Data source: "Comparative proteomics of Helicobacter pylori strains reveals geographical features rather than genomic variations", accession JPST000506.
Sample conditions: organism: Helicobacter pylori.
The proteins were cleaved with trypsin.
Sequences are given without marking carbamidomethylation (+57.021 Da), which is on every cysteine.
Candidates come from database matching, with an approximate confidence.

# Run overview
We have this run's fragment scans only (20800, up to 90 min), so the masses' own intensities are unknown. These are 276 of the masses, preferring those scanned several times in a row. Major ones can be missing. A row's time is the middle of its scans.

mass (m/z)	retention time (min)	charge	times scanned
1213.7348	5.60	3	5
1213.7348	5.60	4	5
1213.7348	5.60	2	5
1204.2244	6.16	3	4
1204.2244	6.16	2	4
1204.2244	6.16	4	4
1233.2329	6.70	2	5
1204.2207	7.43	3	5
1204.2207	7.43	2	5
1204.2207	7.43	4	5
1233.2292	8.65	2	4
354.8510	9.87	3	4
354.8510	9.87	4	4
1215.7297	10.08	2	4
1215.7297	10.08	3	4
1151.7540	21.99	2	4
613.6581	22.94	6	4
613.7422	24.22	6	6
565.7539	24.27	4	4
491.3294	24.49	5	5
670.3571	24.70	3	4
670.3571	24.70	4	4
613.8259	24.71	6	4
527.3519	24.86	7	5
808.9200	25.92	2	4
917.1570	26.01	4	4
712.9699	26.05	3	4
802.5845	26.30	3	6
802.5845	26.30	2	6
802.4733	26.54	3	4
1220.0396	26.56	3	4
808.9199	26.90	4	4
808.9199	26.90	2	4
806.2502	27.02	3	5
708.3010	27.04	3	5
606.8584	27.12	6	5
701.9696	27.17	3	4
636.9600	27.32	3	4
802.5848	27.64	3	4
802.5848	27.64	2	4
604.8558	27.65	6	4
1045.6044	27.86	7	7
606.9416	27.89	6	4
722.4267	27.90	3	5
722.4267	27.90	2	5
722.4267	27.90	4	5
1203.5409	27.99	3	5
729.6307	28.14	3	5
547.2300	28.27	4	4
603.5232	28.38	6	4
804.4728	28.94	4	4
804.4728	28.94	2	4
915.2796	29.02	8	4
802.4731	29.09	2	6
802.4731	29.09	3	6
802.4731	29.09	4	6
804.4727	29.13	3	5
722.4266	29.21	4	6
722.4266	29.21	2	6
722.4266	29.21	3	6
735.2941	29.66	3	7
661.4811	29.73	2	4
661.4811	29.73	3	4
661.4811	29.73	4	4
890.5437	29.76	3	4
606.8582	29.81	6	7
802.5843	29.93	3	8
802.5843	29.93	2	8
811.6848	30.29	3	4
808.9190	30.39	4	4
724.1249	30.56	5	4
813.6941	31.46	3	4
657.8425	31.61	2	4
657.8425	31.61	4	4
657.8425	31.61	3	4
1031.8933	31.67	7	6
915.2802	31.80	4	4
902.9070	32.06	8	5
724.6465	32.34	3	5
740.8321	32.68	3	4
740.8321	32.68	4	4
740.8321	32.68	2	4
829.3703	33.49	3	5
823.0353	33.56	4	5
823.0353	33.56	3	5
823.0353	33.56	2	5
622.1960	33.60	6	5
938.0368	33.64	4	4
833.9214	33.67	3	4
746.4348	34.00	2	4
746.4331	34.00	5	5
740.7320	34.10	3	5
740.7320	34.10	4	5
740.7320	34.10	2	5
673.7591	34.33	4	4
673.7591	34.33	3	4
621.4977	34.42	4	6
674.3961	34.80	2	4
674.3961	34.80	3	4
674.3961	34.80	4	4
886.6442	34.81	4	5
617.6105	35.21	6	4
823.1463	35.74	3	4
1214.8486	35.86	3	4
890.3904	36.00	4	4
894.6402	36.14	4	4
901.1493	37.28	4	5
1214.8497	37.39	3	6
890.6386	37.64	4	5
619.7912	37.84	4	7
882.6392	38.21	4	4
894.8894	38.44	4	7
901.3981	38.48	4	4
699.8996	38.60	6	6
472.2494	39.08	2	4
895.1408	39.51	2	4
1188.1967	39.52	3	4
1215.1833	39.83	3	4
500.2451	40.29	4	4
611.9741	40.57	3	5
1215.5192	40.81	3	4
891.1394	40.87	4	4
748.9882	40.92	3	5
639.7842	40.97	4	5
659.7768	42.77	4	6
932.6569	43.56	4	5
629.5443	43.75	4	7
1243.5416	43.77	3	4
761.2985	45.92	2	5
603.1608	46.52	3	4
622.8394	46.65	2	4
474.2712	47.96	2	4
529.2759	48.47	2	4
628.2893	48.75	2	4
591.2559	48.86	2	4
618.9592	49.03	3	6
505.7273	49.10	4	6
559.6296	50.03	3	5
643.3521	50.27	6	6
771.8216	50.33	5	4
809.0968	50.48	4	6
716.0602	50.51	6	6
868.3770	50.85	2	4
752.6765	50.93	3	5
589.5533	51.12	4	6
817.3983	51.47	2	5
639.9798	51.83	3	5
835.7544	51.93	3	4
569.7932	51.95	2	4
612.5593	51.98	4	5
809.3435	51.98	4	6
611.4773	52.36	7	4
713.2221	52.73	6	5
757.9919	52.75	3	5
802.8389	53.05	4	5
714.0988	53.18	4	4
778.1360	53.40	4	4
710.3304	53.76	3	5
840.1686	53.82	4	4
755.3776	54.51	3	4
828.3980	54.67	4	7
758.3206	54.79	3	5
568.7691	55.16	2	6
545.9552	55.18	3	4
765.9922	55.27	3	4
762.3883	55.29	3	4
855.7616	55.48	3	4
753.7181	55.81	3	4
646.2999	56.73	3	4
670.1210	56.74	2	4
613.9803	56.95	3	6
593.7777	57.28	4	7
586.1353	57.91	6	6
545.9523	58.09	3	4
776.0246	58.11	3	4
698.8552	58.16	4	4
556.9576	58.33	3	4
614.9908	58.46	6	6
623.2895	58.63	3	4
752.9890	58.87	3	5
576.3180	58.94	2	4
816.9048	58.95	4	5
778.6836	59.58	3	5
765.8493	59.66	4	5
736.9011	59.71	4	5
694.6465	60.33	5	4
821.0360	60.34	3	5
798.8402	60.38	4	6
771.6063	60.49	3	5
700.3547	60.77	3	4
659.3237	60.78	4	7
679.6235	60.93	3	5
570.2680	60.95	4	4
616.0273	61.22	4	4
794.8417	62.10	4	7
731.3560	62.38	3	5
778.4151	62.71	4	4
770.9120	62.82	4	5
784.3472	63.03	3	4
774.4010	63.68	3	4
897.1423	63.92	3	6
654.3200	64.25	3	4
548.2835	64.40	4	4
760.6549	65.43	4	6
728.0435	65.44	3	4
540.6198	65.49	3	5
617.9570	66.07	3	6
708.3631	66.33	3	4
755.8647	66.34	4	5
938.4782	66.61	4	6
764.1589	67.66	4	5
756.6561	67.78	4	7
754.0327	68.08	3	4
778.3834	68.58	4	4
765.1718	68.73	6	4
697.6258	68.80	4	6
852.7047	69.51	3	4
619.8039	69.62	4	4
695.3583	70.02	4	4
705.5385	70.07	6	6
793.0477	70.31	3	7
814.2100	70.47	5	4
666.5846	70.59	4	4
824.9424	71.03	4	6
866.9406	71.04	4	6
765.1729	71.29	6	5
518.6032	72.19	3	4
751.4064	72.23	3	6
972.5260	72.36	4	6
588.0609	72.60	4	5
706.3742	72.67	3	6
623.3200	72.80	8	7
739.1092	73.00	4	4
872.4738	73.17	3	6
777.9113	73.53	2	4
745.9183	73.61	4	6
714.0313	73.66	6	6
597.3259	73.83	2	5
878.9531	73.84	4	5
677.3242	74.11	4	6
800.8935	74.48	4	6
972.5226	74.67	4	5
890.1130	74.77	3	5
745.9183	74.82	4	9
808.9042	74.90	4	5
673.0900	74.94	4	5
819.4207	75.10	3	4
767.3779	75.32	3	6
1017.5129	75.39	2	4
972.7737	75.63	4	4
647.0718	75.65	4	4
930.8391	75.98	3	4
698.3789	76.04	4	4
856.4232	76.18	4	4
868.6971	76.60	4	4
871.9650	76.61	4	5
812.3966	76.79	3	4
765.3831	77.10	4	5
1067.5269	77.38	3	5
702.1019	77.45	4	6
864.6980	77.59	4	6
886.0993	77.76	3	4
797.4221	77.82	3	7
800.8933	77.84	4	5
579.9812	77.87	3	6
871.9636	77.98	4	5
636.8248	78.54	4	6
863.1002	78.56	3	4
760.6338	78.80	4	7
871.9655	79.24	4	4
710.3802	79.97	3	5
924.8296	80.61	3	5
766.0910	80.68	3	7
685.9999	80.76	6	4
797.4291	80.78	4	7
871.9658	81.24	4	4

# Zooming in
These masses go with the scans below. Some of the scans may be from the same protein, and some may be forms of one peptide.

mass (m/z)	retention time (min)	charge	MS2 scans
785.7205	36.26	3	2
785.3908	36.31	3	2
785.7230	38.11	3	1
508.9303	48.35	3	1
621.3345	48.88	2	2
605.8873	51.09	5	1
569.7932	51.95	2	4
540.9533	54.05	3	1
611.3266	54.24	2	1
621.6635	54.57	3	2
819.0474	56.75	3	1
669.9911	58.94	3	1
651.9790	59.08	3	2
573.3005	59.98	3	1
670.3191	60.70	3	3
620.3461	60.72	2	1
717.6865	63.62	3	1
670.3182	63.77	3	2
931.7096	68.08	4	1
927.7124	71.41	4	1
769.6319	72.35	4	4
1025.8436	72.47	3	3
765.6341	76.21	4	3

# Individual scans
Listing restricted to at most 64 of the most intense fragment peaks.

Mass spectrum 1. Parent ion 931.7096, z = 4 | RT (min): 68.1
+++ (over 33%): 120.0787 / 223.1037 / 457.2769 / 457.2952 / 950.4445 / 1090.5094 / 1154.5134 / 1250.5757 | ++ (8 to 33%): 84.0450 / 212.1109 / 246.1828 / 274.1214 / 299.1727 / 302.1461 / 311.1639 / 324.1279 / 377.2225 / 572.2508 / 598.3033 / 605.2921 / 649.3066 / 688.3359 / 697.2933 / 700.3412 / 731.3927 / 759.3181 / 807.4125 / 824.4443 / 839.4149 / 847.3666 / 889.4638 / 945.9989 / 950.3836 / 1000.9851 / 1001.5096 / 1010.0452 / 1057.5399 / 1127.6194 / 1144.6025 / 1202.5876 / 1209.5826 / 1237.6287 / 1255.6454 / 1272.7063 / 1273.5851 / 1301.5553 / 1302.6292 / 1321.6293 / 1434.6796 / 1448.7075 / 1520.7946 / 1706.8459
Rank 1: SYQNRSVDM[Oxidation]GFFSGIQLAGETFQSTLRDDPNVK
Match confidence: 0.90
Next best: none
From: Adhesin (alpA, A0PAR6)
Peak labels: 246.1828 y2, 457.2769 y4, 1144.6025 y10, 1520.7946 y13, 1706.8459 y15, 945.9989 y17^2+, 649.3066 b5, 950.4445 b8, 1154.5134 b10, 1301.5553 b11, 1255.6454 y11-17, 1001.5096 y18-17^2+, 1057.5399 y19-18^2+, 759.3181 b13-18^2+, 1000.9851 b18-17^2+, 223.1037 a2, 299.1727 int GIQ, 84.0450 imm. E-18, 120.0787 imm. F

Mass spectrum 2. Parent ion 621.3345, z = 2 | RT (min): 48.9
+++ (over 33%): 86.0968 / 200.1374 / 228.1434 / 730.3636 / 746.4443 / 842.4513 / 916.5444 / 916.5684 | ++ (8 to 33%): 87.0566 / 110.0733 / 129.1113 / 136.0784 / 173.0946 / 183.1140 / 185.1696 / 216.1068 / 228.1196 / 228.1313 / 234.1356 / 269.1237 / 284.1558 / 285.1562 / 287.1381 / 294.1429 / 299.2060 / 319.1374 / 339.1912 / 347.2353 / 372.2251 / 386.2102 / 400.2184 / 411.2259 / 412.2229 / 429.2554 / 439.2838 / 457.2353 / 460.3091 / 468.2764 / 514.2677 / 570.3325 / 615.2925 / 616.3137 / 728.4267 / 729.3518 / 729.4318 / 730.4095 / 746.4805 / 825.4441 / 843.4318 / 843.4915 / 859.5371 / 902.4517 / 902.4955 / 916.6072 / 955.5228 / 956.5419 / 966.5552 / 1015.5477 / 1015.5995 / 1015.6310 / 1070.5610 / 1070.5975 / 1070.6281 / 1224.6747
Rank 1: ATNILNGFYTK
Match confidence: 0.99
Next best: none
From: a variant or close relative of Adhesin (alpA, A0PAR6)
Peak labels: 411.2259 y3, 729.3518 y6, 842.4513 y7, 955.5228 y8, 173.0946 b2, 287.1381 b3, 400.2184 b4, 269.1237 b3-18, 372.2251 a4, 285.1562 int LNG, 86.0968 imm. L/I, 87.0566 imm. N, 136.0784 imm. Y

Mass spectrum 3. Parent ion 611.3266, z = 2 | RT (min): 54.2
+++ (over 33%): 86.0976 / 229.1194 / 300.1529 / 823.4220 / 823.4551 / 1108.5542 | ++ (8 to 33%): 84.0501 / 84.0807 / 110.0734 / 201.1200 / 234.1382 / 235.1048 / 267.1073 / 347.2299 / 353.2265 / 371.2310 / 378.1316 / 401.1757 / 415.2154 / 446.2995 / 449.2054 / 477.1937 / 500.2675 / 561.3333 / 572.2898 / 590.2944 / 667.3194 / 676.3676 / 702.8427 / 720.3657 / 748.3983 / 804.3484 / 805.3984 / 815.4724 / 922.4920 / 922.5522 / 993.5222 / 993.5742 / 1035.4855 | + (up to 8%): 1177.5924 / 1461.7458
Rank 1: LDAVFDDVLSK
Match confidence: 0.99
Next best: none
From: ATP synthase gamma chain (atpG, P56082)
Peak labels: 347.2299 y3, 446.2995 y4, 561.3333 y5, 823.4220 y7, 922.4920 y8, 993.5222 y9, 1108.5542 y10, 229.1194 b2, 300.1529 b3, 378.1316 int FDD, 84.0807 imm. K-17, 86.0976 imm. L/I

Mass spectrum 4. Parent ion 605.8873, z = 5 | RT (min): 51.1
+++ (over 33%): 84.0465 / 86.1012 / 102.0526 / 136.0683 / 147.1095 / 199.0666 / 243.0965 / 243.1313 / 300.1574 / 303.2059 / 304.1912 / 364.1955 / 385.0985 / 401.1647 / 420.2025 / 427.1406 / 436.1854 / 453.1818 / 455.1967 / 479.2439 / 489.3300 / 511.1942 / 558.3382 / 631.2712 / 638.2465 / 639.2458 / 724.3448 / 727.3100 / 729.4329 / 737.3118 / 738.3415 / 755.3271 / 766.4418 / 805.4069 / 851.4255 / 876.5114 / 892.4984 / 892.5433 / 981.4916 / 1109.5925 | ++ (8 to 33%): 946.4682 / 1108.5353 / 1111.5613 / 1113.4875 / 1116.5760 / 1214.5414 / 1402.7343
Rank 1: ENHM[Oxidation]QVLLEGNTDEFGSSEYNQALGVK
Match confidence: 0.60
Next best: none
From: Outer membrane protein Omp18 (HK440_06255, A0A2T6R3Y4), if the peptide is right
Peak labels: 303.2059 y3, 729.4329 y7, 892.4984 y8, 755.3271 b6, 981.4916 b8, 638.2465 b5-18, 737.3118 b6-18, 84.0465 imm. E-18

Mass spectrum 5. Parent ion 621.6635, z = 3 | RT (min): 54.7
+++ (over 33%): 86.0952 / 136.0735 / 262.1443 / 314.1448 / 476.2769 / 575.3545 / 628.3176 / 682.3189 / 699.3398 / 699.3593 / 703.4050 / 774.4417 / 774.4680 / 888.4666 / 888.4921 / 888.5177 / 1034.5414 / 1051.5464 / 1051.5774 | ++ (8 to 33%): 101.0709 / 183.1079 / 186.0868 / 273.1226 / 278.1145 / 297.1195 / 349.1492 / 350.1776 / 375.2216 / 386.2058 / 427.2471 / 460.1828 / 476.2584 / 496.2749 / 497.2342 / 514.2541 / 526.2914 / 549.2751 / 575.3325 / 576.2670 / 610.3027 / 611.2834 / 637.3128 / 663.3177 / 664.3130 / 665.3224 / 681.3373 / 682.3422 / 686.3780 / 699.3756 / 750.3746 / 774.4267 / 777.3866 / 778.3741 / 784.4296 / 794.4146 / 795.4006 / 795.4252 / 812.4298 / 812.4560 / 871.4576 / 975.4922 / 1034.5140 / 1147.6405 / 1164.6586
Rank 1: ANQLSNALYNAQVTLDK
Match confidence: 0.99
Next best: none
From: Adhesin (alpA, A0PAR6)
Peak labels: 262.1443 y2, 375.2216 y3, 476.2769 y4, 575.3325 y5, 703.4050 y6, 774.4417 y7, 888.4666 y8, 1051.5464 y9, 186.0868 b2, 314.1448 b3, 514.2541 b5, 699.3398 b7, 812.4298 b8, 975.4922 b9, 686.3780 y6-17, 871.4576 y8-17, 1034.5140 y9-17, 297.1195 b3-17, 497.2342 b5-17, 610.3027 b6-18, 611.2834 b6-17, 681.3373 b7-18, 682.3189 b7-17, 794.4146 b8-18, 795.4006 b8-17, 784.4296 a8, 278.1145 int YN, 349.1492 int YNA, 386.2058 int LSNA, 86.0952 imm. L/I, 101.0709 imm. Q, 136.0735 imm. Y

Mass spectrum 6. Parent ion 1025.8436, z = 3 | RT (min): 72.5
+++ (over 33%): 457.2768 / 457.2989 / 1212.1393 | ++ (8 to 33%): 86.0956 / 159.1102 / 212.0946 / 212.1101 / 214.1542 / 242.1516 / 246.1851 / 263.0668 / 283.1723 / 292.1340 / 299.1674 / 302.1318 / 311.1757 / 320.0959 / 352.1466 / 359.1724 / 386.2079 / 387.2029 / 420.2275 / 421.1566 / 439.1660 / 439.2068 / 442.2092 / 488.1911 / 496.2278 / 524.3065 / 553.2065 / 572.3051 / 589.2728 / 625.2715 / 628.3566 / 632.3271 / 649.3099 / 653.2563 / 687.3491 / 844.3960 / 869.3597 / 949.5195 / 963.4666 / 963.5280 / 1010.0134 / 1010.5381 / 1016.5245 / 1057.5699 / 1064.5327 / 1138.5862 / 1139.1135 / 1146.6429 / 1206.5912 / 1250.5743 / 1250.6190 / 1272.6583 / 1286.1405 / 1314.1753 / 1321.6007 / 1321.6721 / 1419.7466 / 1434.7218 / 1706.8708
Against scan 1, this peptide measures about 648.30 Da lighter. Shared peaks include that scan's y2 and y4. Shifted by that mass: scan 1's b11 to 653.2563 (b6 here).
Rank 1: SVDM[Oxidation]GFFSGIQLAGETFQSTLRDDPNVK
Match confidence: 0.90
Next best: none
From: Adhesin (alpA, A0PAR6)
Peak labels: 246.1851 y2, 457.2768 y4, 572.3051 y5, 1057.5699 y9, 1272.6583 y11, 1419.7466 y12, 1010.0134 y18^2+, 1138.5862 y21^2+, 1314.1753 y24^2+, 302.1318 b3, 653.2563 b6, 869.3597 b8-18, 159.1102 a2, 625.2715 a6, 242.1516 int LAG, 386.2079 int SGIQ, 86.0956 imm. L/I

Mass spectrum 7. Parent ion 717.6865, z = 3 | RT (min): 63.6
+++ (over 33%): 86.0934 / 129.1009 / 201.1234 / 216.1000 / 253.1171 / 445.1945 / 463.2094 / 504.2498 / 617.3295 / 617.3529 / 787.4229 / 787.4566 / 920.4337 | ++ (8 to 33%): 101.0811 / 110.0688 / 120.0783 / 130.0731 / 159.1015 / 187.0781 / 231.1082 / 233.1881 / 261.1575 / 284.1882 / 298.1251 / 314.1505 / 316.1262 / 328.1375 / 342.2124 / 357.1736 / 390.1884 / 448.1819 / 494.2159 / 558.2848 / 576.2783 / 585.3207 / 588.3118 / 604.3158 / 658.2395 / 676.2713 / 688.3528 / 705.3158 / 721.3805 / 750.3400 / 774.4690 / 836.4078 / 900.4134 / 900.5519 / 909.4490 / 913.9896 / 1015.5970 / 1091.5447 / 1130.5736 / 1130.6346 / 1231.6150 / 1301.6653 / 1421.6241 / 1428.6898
Rank 1: EWFLESQTDDIGLINENK
Match confidence: 0.50
Next best: EWFLESQTDDLGLINENK (0.50)
I/L variants: identical fragment masses.
From: DUF2156 domain-containing protein (B0X69_06850, A0A3N5D827)
Peak labels (first sequence): 261.1575 y2, 504.2498 y4, 617.3295 y5, 787.4229 y7, 1130.5736 y10, 1231.6150 y11, 316.1262 b2, 576.2783 b4, 705.3158 b5, 1421.6241 b12, 129.1009 y1-18, 1428.6898 y13-18, 836.4078 y15-17^2+, 909.4490 y16-18^2+, 445.1945 b3-18, 120.0783 imm. F

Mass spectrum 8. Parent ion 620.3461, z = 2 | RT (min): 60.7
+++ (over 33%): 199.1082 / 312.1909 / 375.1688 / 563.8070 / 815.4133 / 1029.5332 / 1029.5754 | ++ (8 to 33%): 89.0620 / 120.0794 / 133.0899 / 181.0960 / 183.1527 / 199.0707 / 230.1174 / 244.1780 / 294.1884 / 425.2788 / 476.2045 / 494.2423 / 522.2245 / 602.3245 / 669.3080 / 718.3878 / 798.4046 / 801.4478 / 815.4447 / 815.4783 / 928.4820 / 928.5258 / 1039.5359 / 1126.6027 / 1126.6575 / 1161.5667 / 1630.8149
Rank 1: IPTLPNYFFK
Match confidence: 0.90
Next best: none
From: Outer membrane protein (BB413_05800, A0A2A6XGF9)
Peak labels: 294.1884 y2, 815.4133 y6, 928.4820 y7, 1029.5332 y8, 1126.6027 y9, 563.8070 y9^2+, 312.1909 b3, 425.2788 b4, 183.1527 a2, 375.1688 int PNY, 669.3080 int PNYFF, 120.0794 imm. F

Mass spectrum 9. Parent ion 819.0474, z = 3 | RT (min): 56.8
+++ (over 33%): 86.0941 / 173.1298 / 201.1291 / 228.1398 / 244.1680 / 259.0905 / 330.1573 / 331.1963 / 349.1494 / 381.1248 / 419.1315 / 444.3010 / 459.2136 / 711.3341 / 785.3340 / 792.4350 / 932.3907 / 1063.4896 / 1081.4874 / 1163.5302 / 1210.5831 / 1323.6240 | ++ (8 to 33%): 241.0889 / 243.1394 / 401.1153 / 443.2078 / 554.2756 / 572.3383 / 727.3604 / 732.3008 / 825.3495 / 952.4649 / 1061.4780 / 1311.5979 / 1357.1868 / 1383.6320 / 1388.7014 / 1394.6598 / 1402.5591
Rank 1: SLEEIACEEALEECGYQISPK
Match confidence: 0.99
Next best: none
From: Metalloendopeptidase like protein (NCTC13338_01021, A0A377IRH3)
Peak labels: 244.1680 y2, 331.1963 y3, 572.3383 y5, 792.4350 y7, 952.4649 y8, 1081.4874 y9, 1323.6240 y11, 1394.6598 y12, 1063.4896 y18^2+, 459.2136 b4, 932.3907 b8, 554.2756 b5-18, 173.1298 a2, 259.0905 int EE, 349.1494 int GYQ, 381.1248 int CGY, 86.0941 imm. L/I

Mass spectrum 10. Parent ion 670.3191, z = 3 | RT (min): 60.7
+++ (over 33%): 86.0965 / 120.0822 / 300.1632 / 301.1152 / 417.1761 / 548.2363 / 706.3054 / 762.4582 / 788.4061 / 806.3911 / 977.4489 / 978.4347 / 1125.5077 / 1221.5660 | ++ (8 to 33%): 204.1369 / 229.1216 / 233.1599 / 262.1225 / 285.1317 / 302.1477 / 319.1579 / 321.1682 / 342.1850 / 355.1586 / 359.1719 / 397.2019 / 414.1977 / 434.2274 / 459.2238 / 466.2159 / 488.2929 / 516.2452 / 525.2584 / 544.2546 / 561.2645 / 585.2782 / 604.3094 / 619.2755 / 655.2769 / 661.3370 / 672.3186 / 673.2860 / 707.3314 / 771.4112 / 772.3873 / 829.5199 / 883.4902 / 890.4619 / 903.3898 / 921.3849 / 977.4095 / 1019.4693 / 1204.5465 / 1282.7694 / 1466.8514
Rank 1: NGELFQVPFGDVSANDDGK
Match confidence: 0.99
Next best: none
From: Outer membrane protein (BB413_05800, A0A2A6XGF9)
Peak labels: 204.1369 y2, 319.1579 y3, 548.2363 y5, 619.2755 y6, 706.3054 y7, 977.4095 y10, 301.1152 b3, 414.1977 b4, 561.2645 b5, 788.4061 b7, 1204.5465 b11, 417.1761 int PFGD, 516.2452 int PFGDV, 86.0965 imm. L/I, 120.0822 imm. F

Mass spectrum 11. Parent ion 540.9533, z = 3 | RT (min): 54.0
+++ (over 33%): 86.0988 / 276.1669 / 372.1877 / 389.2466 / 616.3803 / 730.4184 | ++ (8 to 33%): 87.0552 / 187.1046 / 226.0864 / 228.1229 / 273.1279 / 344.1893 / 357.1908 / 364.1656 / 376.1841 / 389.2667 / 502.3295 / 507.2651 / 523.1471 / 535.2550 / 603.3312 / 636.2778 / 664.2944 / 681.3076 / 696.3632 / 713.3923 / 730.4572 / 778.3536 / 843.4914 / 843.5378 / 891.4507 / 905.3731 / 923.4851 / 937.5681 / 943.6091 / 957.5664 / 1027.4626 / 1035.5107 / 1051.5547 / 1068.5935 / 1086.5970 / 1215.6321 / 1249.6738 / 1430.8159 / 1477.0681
Rank 1: VSNAYENLNNLLTR
Match confidence: 0.99
Next best: none
From: SabA N-terminal extracellular adhesion domain-containing protein (B0X41_02775, A0AB36KD07)
Peak labels: 276.1669 y2, 389.2466 y3, 502.3295 y4, 616.3803 y5, 730.4184 y6, 843.4914 y7, 957.5664 y8, 1086.5970 y9, 1249.6738 y10, 187.1046 b2, 372.1877 b4, 535.2550 b5, 664.2944 b6, 713.3923 y6-17, 1068.5935 y9-18, 86.0988 imm. L/I, 87.0552 imm. N

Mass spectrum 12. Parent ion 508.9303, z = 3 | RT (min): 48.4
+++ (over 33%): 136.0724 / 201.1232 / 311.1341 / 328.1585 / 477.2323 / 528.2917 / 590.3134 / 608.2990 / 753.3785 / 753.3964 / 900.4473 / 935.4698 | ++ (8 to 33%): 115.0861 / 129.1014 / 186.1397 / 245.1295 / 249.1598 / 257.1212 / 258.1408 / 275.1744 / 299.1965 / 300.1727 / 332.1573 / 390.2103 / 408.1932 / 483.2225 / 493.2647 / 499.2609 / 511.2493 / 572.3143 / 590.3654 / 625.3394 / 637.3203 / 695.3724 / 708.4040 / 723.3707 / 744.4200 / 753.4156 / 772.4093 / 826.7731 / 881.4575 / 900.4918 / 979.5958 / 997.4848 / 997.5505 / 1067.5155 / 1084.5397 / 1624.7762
Rank 1: AANAISPFYLSDQK
Match confidence: 0.99
Next best: none
From: Outer membrane protein (BB413_05800, A0A2A6XGF9)
Peak labels: 275.1744 y2, 477.2323 y4, 590.3134 y5, 753.3785 y6, 900.4473 y7, 997.4848 y8, 499.2609 y8^2+, 1084.5397 y9, 257.1212 b3, 328.1585 b4, 625.3394 b7, 772.4093 b8, 935.4698 b9, 129.1014 y1-18, 258.1408 y2-17, 572.3143 y5-18, 1067.5155 y9-17, 311.1341 b4-17, 511.2493 b6-17, 608.2990 b7-17, 115.0861 a2, 201.1232 int IS, 245.1295 int PF, 408.1932 int PFY

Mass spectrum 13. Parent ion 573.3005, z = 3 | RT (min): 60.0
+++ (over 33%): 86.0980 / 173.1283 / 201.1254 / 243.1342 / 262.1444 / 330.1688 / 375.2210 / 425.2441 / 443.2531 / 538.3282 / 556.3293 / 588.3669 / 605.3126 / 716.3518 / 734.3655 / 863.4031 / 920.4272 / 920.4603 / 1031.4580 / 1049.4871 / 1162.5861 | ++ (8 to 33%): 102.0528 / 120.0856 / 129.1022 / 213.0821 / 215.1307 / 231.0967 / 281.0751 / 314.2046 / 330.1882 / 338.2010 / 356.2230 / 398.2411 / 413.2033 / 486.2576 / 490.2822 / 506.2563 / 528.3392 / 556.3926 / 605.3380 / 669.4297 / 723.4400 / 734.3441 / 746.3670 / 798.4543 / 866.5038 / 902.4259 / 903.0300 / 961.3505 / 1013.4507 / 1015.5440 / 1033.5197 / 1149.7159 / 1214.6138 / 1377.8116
Rank 1: SIELIIEGEETELDK
Match confidence: 0.99
Next best: none
From: Sensor histidine kinase CheAY (cheAY, O25153)
Peak labels: 262.1444 y2, 375.2210 y3, 605.3126 y5, 734.3655 y6, 863.4031 y7, 920.4272 y8, 1049.4871 y9, 201.1254 b2, 330.1688 b3, 443.2531 b4, 556.3293 b5, 669.4297 b6, 798.4543 b7, 1214.6138 b11, 129.1022 y1-18, 486.2576 y4-18, 716.3518 y6-18, 902.4259 y8-18, 1031.4580 y9-18, 425.2441 b4-18, 538.3282 b5-18, 173.1283 a2, 528.3392 a5, 243.1342 int IE, 356.2230 int IEL, 86.0980 imm. L/I

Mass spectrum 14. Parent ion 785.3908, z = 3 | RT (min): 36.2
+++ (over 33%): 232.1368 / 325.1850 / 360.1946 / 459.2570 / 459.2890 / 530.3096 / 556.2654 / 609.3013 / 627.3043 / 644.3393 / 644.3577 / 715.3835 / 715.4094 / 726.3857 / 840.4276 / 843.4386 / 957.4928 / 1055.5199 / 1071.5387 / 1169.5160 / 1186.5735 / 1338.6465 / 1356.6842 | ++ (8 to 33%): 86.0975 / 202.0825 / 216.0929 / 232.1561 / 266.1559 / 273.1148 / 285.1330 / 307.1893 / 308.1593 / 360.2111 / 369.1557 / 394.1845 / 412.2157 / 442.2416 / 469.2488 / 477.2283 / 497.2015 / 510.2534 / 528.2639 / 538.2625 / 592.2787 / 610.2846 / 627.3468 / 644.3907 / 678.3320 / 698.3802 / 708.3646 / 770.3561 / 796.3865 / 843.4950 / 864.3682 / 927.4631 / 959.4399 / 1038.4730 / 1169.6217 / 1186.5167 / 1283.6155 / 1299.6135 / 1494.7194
Rank 1: NPISGSAVNSAGIDNNQANAVQGR
Match confidence: 0.98
Next best: none
From: a variant or close relative of Adhesin (alpA, A0PAR6)
Peak labels: 232.1368 y2, 360.1946 y3, 530.3096 y5, 644.3393 y6, 715.3835 y7, 843.4386 y8, 957.4928 y9, 1071.5387 y10, 1186.5735 y11, 1356.6842 y13, 325.1850 b3, 412.2157 b4, 469.2488 b5, 556.2654 b6, 627.3043 b7, 726.3857 b8, 840.4276 b9, 927.4631 b10, 1055.5199 b12, 1283.6155 b14, 442.2416 y4-17, 1169.5160 y11-17, 1338.6465 y13-18, 308.1593 b3-17, 538.2625 b6-18, 609.3013 b7-18, 610.2846 b7-17, 708.3646 b8-18, 1038.4730 b12-17, 698.3802 a8, 202.0825 int NS, 86.0975 imm. L/I

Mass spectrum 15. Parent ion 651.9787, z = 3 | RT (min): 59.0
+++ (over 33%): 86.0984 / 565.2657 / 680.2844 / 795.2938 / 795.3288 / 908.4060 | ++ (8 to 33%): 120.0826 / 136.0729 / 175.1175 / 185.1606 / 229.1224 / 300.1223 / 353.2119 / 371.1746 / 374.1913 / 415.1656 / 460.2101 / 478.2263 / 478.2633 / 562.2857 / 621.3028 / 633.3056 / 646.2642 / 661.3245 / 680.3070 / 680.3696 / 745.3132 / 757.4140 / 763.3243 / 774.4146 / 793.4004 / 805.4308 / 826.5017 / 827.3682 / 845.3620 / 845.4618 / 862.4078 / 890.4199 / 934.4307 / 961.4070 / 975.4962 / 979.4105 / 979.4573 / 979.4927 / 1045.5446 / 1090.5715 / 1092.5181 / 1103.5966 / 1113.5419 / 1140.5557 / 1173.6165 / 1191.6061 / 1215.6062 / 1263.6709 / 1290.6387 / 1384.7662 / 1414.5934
Rank 1: NSPSDYVVLAIDDSSTDR
Match confidence: 0.99
Next best: none
From: a variant or close relative of Sensor histidine kinase CheAY (cheAY, O25153)
Peak labels: 175.1175 y1, 478.2263 y4, 565.2657 y5, 680.2844 y6, 908.4060 y8, 1092.5181 y10, 1191.6061 y11, 1290.6387 y12, 763.3243 b7, 862.4078 b8, 975.4962 b9, 460.2101 y4-18, 961.4070 y9-18, 745.3132 b7-18, 845.3620 b8-17, 661.3245 int PSDYVV, 86.0984 imm. L/I, 136.0729 imm. Y

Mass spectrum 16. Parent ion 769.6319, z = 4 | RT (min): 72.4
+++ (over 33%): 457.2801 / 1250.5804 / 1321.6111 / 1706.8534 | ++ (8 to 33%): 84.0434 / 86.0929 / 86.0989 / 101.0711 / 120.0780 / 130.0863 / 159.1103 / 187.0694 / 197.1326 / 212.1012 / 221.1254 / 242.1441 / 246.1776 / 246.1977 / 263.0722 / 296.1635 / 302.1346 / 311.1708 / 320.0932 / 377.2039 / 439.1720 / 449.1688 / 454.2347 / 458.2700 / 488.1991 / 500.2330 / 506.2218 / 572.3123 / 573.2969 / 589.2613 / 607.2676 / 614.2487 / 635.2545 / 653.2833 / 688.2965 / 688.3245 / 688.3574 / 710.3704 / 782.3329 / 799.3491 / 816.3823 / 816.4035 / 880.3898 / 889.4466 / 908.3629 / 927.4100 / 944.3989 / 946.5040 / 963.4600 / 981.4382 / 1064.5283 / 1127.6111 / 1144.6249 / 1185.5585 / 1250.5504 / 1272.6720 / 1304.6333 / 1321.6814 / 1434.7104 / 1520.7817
Same neutral mass as scan 6, in a different charge state and at about the same time. The peaks in common include scan 6's b3, y2, y4, y5 and y11.
Rank 1: SVDM[Oxidation]GFFSGIQLAGETFQSTLRDDPNVK
Match confidence: 0.90
Next best: none
From: Adhesin (alpA, A0PAR6)
Peak labels: 246.1776 y2, 457.2801 y4, 572.3123 y5, 1144.6249 y10, 1272.6720 y11, 710.3704 y12^2+, 1520.7817 y13, 1706.8534 y15, 889.4466 y16^2+, 302.1346 b3, 449.1688 b4, 944.3989 b9, 130.0863 y1-17, 816.4035 y14-18^2+, 635.2545 b6-18, 782.3329 b7-18, 880.3898 b9-64, 159.1103 a2, 320.0932 int DM[Oxidation]G, 86.0989 imm. L/I, 101.0711 imm. Q, 120.0780 imm. F

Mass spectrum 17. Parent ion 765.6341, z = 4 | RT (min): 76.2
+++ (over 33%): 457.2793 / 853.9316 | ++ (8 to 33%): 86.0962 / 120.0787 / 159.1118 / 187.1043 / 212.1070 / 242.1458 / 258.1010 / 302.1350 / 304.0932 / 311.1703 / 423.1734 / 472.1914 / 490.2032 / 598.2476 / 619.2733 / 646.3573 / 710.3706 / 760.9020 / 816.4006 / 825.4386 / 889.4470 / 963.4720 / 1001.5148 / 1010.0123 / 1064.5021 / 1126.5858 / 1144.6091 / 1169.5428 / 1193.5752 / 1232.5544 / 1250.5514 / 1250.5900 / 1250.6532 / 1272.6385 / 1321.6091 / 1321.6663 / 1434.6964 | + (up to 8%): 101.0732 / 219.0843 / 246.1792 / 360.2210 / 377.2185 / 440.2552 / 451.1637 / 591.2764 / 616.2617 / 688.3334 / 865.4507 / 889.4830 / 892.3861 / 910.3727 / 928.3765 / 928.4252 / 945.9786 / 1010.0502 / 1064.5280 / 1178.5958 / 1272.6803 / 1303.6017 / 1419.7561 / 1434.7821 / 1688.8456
Compared with scan 16, the neutral mass is about 15.99 Da lighter. Shared peaks include that scan's b3, y2, y4, y10, y12^2+ and y16^2+.
Rank 1: SVDMGFFSGIQLAGETFQSTLRDDPNVK
Match confidence: 0.99
Next best: none
From: Adhesin (alpA, A0PAR6)
Peak labels: 246.1792 y2, 360.2210 y3, 457.2793 y4, 1144.6091 y10, 1272.6385 y11, 710.3706 y12^2+, 760.9020 y13^2+, 853.9316 y15^2+, 889.4470 y16^2+, 945.9786 y17^2+, 1010.0123 y18^2+, 187.1043 b2, 302.1350 b3, 490.2032 b5, 928.3765 b9, 1169.5428 b11, 440.2552 y4-17, 1126.5858 y10-18, 816.4006 y14-18^2+, 1688.8456 y15-18, 1001.5148 y18-17^2+, 472.1914 b5-18, 910.3727 b9-18, 159.1118 a2, 311.1703 int PNV, 451.1637 int DMGF, 86.0962 imm. L/I, 120.0787 imm. F

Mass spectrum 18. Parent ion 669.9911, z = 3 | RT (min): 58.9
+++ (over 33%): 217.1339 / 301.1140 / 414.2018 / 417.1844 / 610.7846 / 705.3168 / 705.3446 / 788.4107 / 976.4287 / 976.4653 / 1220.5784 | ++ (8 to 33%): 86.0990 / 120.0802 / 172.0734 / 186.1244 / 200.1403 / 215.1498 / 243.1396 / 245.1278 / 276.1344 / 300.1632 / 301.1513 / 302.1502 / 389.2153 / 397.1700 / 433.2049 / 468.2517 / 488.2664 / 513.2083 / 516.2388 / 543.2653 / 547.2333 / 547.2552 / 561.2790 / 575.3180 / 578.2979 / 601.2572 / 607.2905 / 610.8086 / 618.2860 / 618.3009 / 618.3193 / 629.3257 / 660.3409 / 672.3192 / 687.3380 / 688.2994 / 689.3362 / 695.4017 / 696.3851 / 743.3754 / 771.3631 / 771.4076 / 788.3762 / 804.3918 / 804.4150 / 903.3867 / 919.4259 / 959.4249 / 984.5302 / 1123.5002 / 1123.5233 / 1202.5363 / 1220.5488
Rank 1: NGELFQVPFGDVSANDNGK
Match confidence: 0.99
Next best: none
From: a variant or close relative of Outer membrane protein (BB413_05800, A0A2A6XGF9)
Peak labels: 433.2049 y4, 547.2552 y5, 618.2860 y6, 705.3168 y7, 804.3918 y8, 919.4259 y9, 976.4287 y10, 1123.5002 y11, 1220.5488 y12, 610.7846 y12^2+, 172.0734 b2, 301.1140 b3, 414.2018 b4, 689.3362 b6, 186.1244 y2-18, 301.1513 y3-17, 601.2572 y6-17, 688.2994 y7-17, 959.4249 y10-17, 1202.5363 y12-18, 397.1700 b4-17, 543.2653 b5-18, 771.3631 b7-17, 217.1339 int PF-28, 245.1278 int PF, 276.1344 int FQ, 302.1502 int PFG, 86.0990 imm. L/I, 120.0802 imm. F

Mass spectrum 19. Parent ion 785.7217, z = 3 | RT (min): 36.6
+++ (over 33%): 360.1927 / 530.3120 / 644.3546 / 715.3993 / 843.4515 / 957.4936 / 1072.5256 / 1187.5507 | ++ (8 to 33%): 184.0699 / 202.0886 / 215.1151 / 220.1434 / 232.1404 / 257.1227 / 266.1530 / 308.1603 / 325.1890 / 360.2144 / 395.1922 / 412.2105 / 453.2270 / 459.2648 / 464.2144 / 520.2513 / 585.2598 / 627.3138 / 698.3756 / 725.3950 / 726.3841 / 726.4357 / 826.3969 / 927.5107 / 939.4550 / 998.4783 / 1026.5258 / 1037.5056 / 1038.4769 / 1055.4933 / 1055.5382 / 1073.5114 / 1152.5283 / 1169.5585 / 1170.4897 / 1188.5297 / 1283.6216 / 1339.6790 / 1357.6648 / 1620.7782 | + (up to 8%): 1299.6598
Compared with scan 14, this peptide measures about 0.99 Da heavier. Shared peaks include that scan's b14, y2, y3, y5, y6, y7, y8 and y9. Shifted by that mass: that scan's y10 to 1072.5256, y11 to 1187.5507, y13 to 1357.6648.
Rank 1: NPISGSAVNSAGIDN[Deamidated]NQANAVQGR
Match confidence: 0.90
Next best: NPISGSAVNSAGIDNN[Deamidated]QANAVQGR (0.05)
The peaks do not settle the modification site.
From: a variant or close relative of Adhesin (alpA, A0PAR6)
Peak labels (first sequence): 232.1404 y2, 360.1927 y3, 459.2648 y4, 530.3120 y5, 644.3546 y6, 715.3993 y7, 843.4515 y8, 957.4936 y9, 1072.5256 y10, 1187.5507 y11, 1357.6648 y13, 325.1890 b3, 627.3138 b7, 726.3841 b8, 998.4783 b11, 1055.4933 b12, 1283.6216 b14, 215.1151 y2-17, 698.3756 y7-17, 1169.5585 y11-18, 585.2598 y11-18^2+, 308.1603 b3-17, 395.1922 b4-17, 1037.5056 b12-18, 1038.4769 b12-17

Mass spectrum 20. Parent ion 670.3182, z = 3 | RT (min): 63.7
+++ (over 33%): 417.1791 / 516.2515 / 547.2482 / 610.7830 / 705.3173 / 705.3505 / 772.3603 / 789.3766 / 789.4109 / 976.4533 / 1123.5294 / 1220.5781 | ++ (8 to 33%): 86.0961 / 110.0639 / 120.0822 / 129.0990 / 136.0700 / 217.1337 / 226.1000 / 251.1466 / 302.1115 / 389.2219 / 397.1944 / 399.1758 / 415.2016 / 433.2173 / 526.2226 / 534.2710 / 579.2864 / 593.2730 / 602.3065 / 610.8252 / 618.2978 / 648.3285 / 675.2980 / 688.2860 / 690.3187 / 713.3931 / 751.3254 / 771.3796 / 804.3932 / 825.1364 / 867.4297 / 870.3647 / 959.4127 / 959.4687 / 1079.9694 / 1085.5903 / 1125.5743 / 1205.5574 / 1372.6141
Compared with scan 18, the neutral mass is about 0.98 Da heavier. The peaks in common include scan 18's y5, y6, y7, y8 and y12^2+. Shifted by that mass: scan 18's b6 to 690.3187.
Rank 1: N[Deamidated]GELFQVPFGDVSANDNGK
Match confidence: 0.75
Next best: NGELFQ[Deamidated]VPFGDVSANDNGK (0.05)
The peaks do not settle the modification site.
From: a variant or close relative of Outer membrane protein (BB413_05800, A0A2A6XGF9)
Peak labels (first sequence): 547.2482 y5, 618.2978 y6, 705.3173 y7, 804.3932 y8, 976.4533 y10, 1123.5294 y11, 1220.5781 y12, 610.7830 y12^2+, 690.3187 b6, 789.3766 b7, 1205.5574 b11, 415.2016 y4-18, 688.2860 y7-17, 959.4127 y10-17, 771.3796 b7-18, 772.3603 b7-17, 389.2219 int LFQ, 417.1791 int PFGD, 516.2515 int PFGDV, 86.0961 imm. L/I, 120.0822 imm. F

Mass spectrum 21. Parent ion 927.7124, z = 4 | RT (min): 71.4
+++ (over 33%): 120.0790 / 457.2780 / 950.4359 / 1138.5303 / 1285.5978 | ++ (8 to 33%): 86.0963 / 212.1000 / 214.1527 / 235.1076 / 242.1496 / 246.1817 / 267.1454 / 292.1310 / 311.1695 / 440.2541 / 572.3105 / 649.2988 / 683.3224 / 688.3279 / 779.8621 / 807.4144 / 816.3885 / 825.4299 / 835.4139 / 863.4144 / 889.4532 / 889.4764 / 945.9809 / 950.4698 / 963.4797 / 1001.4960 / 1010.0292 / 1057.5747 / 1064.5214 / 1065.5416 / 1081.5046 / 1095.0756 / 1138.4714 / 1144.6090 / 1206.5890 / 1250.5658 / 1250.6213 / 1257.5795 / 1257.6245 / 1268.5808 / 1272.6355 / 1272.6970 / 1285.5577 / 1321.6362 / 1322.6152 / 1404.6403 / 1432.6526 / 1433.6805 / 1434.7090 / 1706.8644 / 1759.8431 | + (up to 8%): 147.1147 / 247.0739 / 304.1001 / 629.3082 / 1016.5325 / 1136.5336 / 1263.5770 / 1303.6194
Compared with scan 1, the neutral mass is about 15.99 Da lighter. Recurring here: scan 1's b5, b8, y2, y4, y10, y15 and y17^2+. Shifted by that mass: scan 1's b11 to 1285.5577.
Rank 1: SYQNRSVDMGFFSGIQLAGETFQSTLRDDPNVK
Match confidence: 0.99
Next best: none
From: Adhesin (alpA, A0PAR6)
Peak labels: 147.1147 y1, 246.1817 y2, 457.2780 y4, 572.3105 y5, 1057.5747 y9, 1144.6090 y10, 1272.6355 y11, 1706.8644 y15, 889.4532 y16^2+, 945.9809 y17^2+, 1010.0292 y18^2+, 1095.0756 y20^2+, 649.2988 b5, 835.4139 b7, 950.4359 b8, 1081.5046 b9, 1285.5577 b11, 1432.6526 b12, 1001.4960 b18^2+, 440.2541 y4-17, 825.4299 y7-18, 1759.8431 y16-18, 779.8621 b14-18^2+, 1136.5336 b21-17^2+, 807.4144 a7, 1257.5795 a11, 292.1310 int YQ, 304.1001 int DMG, 86.0963 imm. L/I, 120.0790 imm. F

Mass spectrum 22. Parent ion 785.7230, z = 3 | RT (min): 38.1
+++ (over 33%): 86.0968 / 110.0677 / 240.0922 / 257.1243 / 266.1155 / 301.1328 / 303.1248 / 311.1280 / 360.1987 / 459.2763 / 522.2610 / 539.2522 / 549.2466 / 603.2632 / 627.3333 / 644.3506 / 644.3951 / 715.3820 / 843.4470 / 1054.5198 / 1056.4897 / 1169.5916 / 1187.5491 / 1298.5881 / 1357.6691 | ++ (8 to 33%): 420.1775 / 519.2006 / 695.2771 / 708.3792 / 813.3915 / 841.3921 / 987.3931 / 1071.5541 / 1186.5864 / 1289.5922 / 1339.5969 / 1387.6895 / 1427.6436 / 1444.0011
The same precursor as scan 19. A modification may sit on another residue here, which would move the fragments between the two sites. The peaks in common include that scan's y3, y4, y6, y7, y8, y11 and y13.
Rank 1: NPISGSAVNSAGIDNN[Deamidated]QANAVQGR
Match confidence: 0.60
Next best: NPISGSAVNSAGIDN[Deamidated]NQANAVQGR (0.20)
The peaks do not settle the modification site.
From: a variant or close relative of Adhesin (alpA, A0PAR6), if the peptide is right
Peak labels (first sequence): 360.1987 y3, 459.2763 y4, 644.3506 y6, 715.3820 y7, 843.4470 y8, 1187.5491 y11, 1357.6691 y13, 627.3333 y6-17, 539.2522 b6-17, 708.3792 b8-18, 257.1243 int ANA, 86.0968 imm. L/I

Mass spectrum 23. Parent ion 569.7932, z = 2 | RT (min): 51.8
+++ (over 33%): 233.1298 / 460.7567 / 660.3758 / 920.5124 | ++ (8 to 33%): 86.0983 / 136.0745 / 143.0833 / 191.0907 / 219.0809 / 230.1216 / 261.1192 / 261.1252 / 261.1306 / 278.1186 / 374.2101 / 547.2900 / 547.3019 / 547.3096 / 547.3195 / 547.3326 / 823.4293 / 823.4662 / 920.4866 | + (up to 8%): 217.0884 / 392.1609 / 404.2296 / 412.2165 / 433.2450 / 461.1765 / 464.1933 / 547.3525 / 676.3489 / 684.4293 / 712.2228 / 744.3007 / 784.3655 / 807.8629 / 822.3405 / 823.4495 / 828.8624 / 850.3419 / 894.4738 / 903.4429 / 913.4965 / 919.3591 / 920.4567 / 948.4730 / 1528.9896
Rank 1: SMPYLPQFR
Match confidence: 0.99
Next best: none
From: Adhesin (alpA, A0PAR6)
Peak labels: 547.3019 y4, 660.3758 y5, 823.4495 y6, 460.7567 y7^2+, 219.0809 b2, 374.2101 int PYL, 86.0983 imm. L/I, 136.0745 imm. Y

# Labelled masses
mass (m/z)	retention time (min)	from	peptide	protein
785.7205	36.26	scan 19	NPISGSAVNSAGIDN[Deamidated]NQANAVQGR (site uncertain)	a variant or close relative of alpA
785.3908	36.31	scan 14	NPISGSAVNSAGIDNNQANAVQGR	a variant or close relative of alpA
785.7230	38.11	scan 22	NPISGSAVNSAGIDNN[Deamidated]QANAVQGR (uncertain)	a variant or close relative of alpA, if the peptide is right
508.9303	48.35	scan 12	AANAISPFYLSDQK	Outer membrane protein (A0A2A6XGF9)
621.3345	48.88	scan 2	ATNILNGFYTK	a variant or close relative of alpA
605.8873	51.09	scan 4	ENHM[Oxidation]QVLLEGNTDEFGSSEYNQALGVK (uncertain)	Outer membrane protein Omp18 (A0A2T6R3Y4), if the peptide is right
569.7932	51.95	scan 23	SMPYLPQFR	alpA
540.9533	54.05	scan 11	VSNAYENLNNLLTR	SabA N-terminal extracellular adhesion domain-containing protein (A0AB36KD07)
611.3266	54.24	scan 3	LDAVFDDVLSK	atpG
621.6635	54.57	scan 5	ANQLSNALYNAQVTLDK	alpA
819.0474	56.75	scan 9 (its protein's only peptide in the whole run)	SLEEIACEEALEECGYQISPK	Metalloendopeptidase like protein (A0A377IRH3) (rests on one peptide)
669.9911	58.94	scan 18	NGELFQVPFGDVSANDNGK	a variant or close relative of Outer membrane protein (A0A2A6XGF9)
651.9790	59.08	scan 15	NSPSDYVVLAIDDSSTDR	a variant or close relative of cheAY
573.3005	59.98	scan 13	SIELIIEGEETELDK	cheAY
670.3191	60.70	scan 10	NGELFQVPFGDVSANDDGK	Outer membrane protein (A0A2A6XGF9)
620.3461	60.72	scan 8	IPTLPNYFFK	Outer membrane protein (A0A2A6XGF9)
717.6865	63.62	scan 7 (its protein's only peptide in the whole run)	EWFLESQTDDIGLINENK (I or L uncertain)	DUF2156 domain-containing protein (A0A3N5D827) (rests on one peptide)
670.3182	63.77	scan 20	N[Deamidated]GELFQVPFGDVSANDNGK (site uncertain)	a variant or close relative of Outer membrane protein (A0A2A6XGF9)
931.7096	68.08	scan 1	SYQNRSVDM[Oxidation]GFFSGIQLAGETFQSTLRDDPNVK	alpA
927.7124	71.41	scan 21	SYQNRSVDMGFFSGIQLAGETFQSTLRDDPNVK	alpA
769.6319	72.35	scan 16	SVDM[Oxidation]GFFSGIQLAGETFQSTLRDDPNVK	alpA
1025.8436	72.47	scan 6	SVDM[Oxidation]GFFSGIQLAGETFQSTLRDDPNVK	alpA
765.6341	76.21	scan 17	SVDMGFFSGIQLAGETFQSTLRDDPNVK	alpA

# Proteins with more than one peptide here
- Scans 1, 2, 5, 6, 14, 16, 17, 19, 21 and 23: 6 peptides of Adhesin (alpA, A0PAR6) or of its close relatives. Scan 22 may belong here too.
- Scans 8, 10, 12, 18 and 20: 4 peptides of Outer membrane protein (BB413_05800, A0A2A6XGF9) or of its close relatives.
- Scans 13 and 15: 2 peptides of Sensor histidine kinase CheAY (cheAY, O25153) or of its close relatives.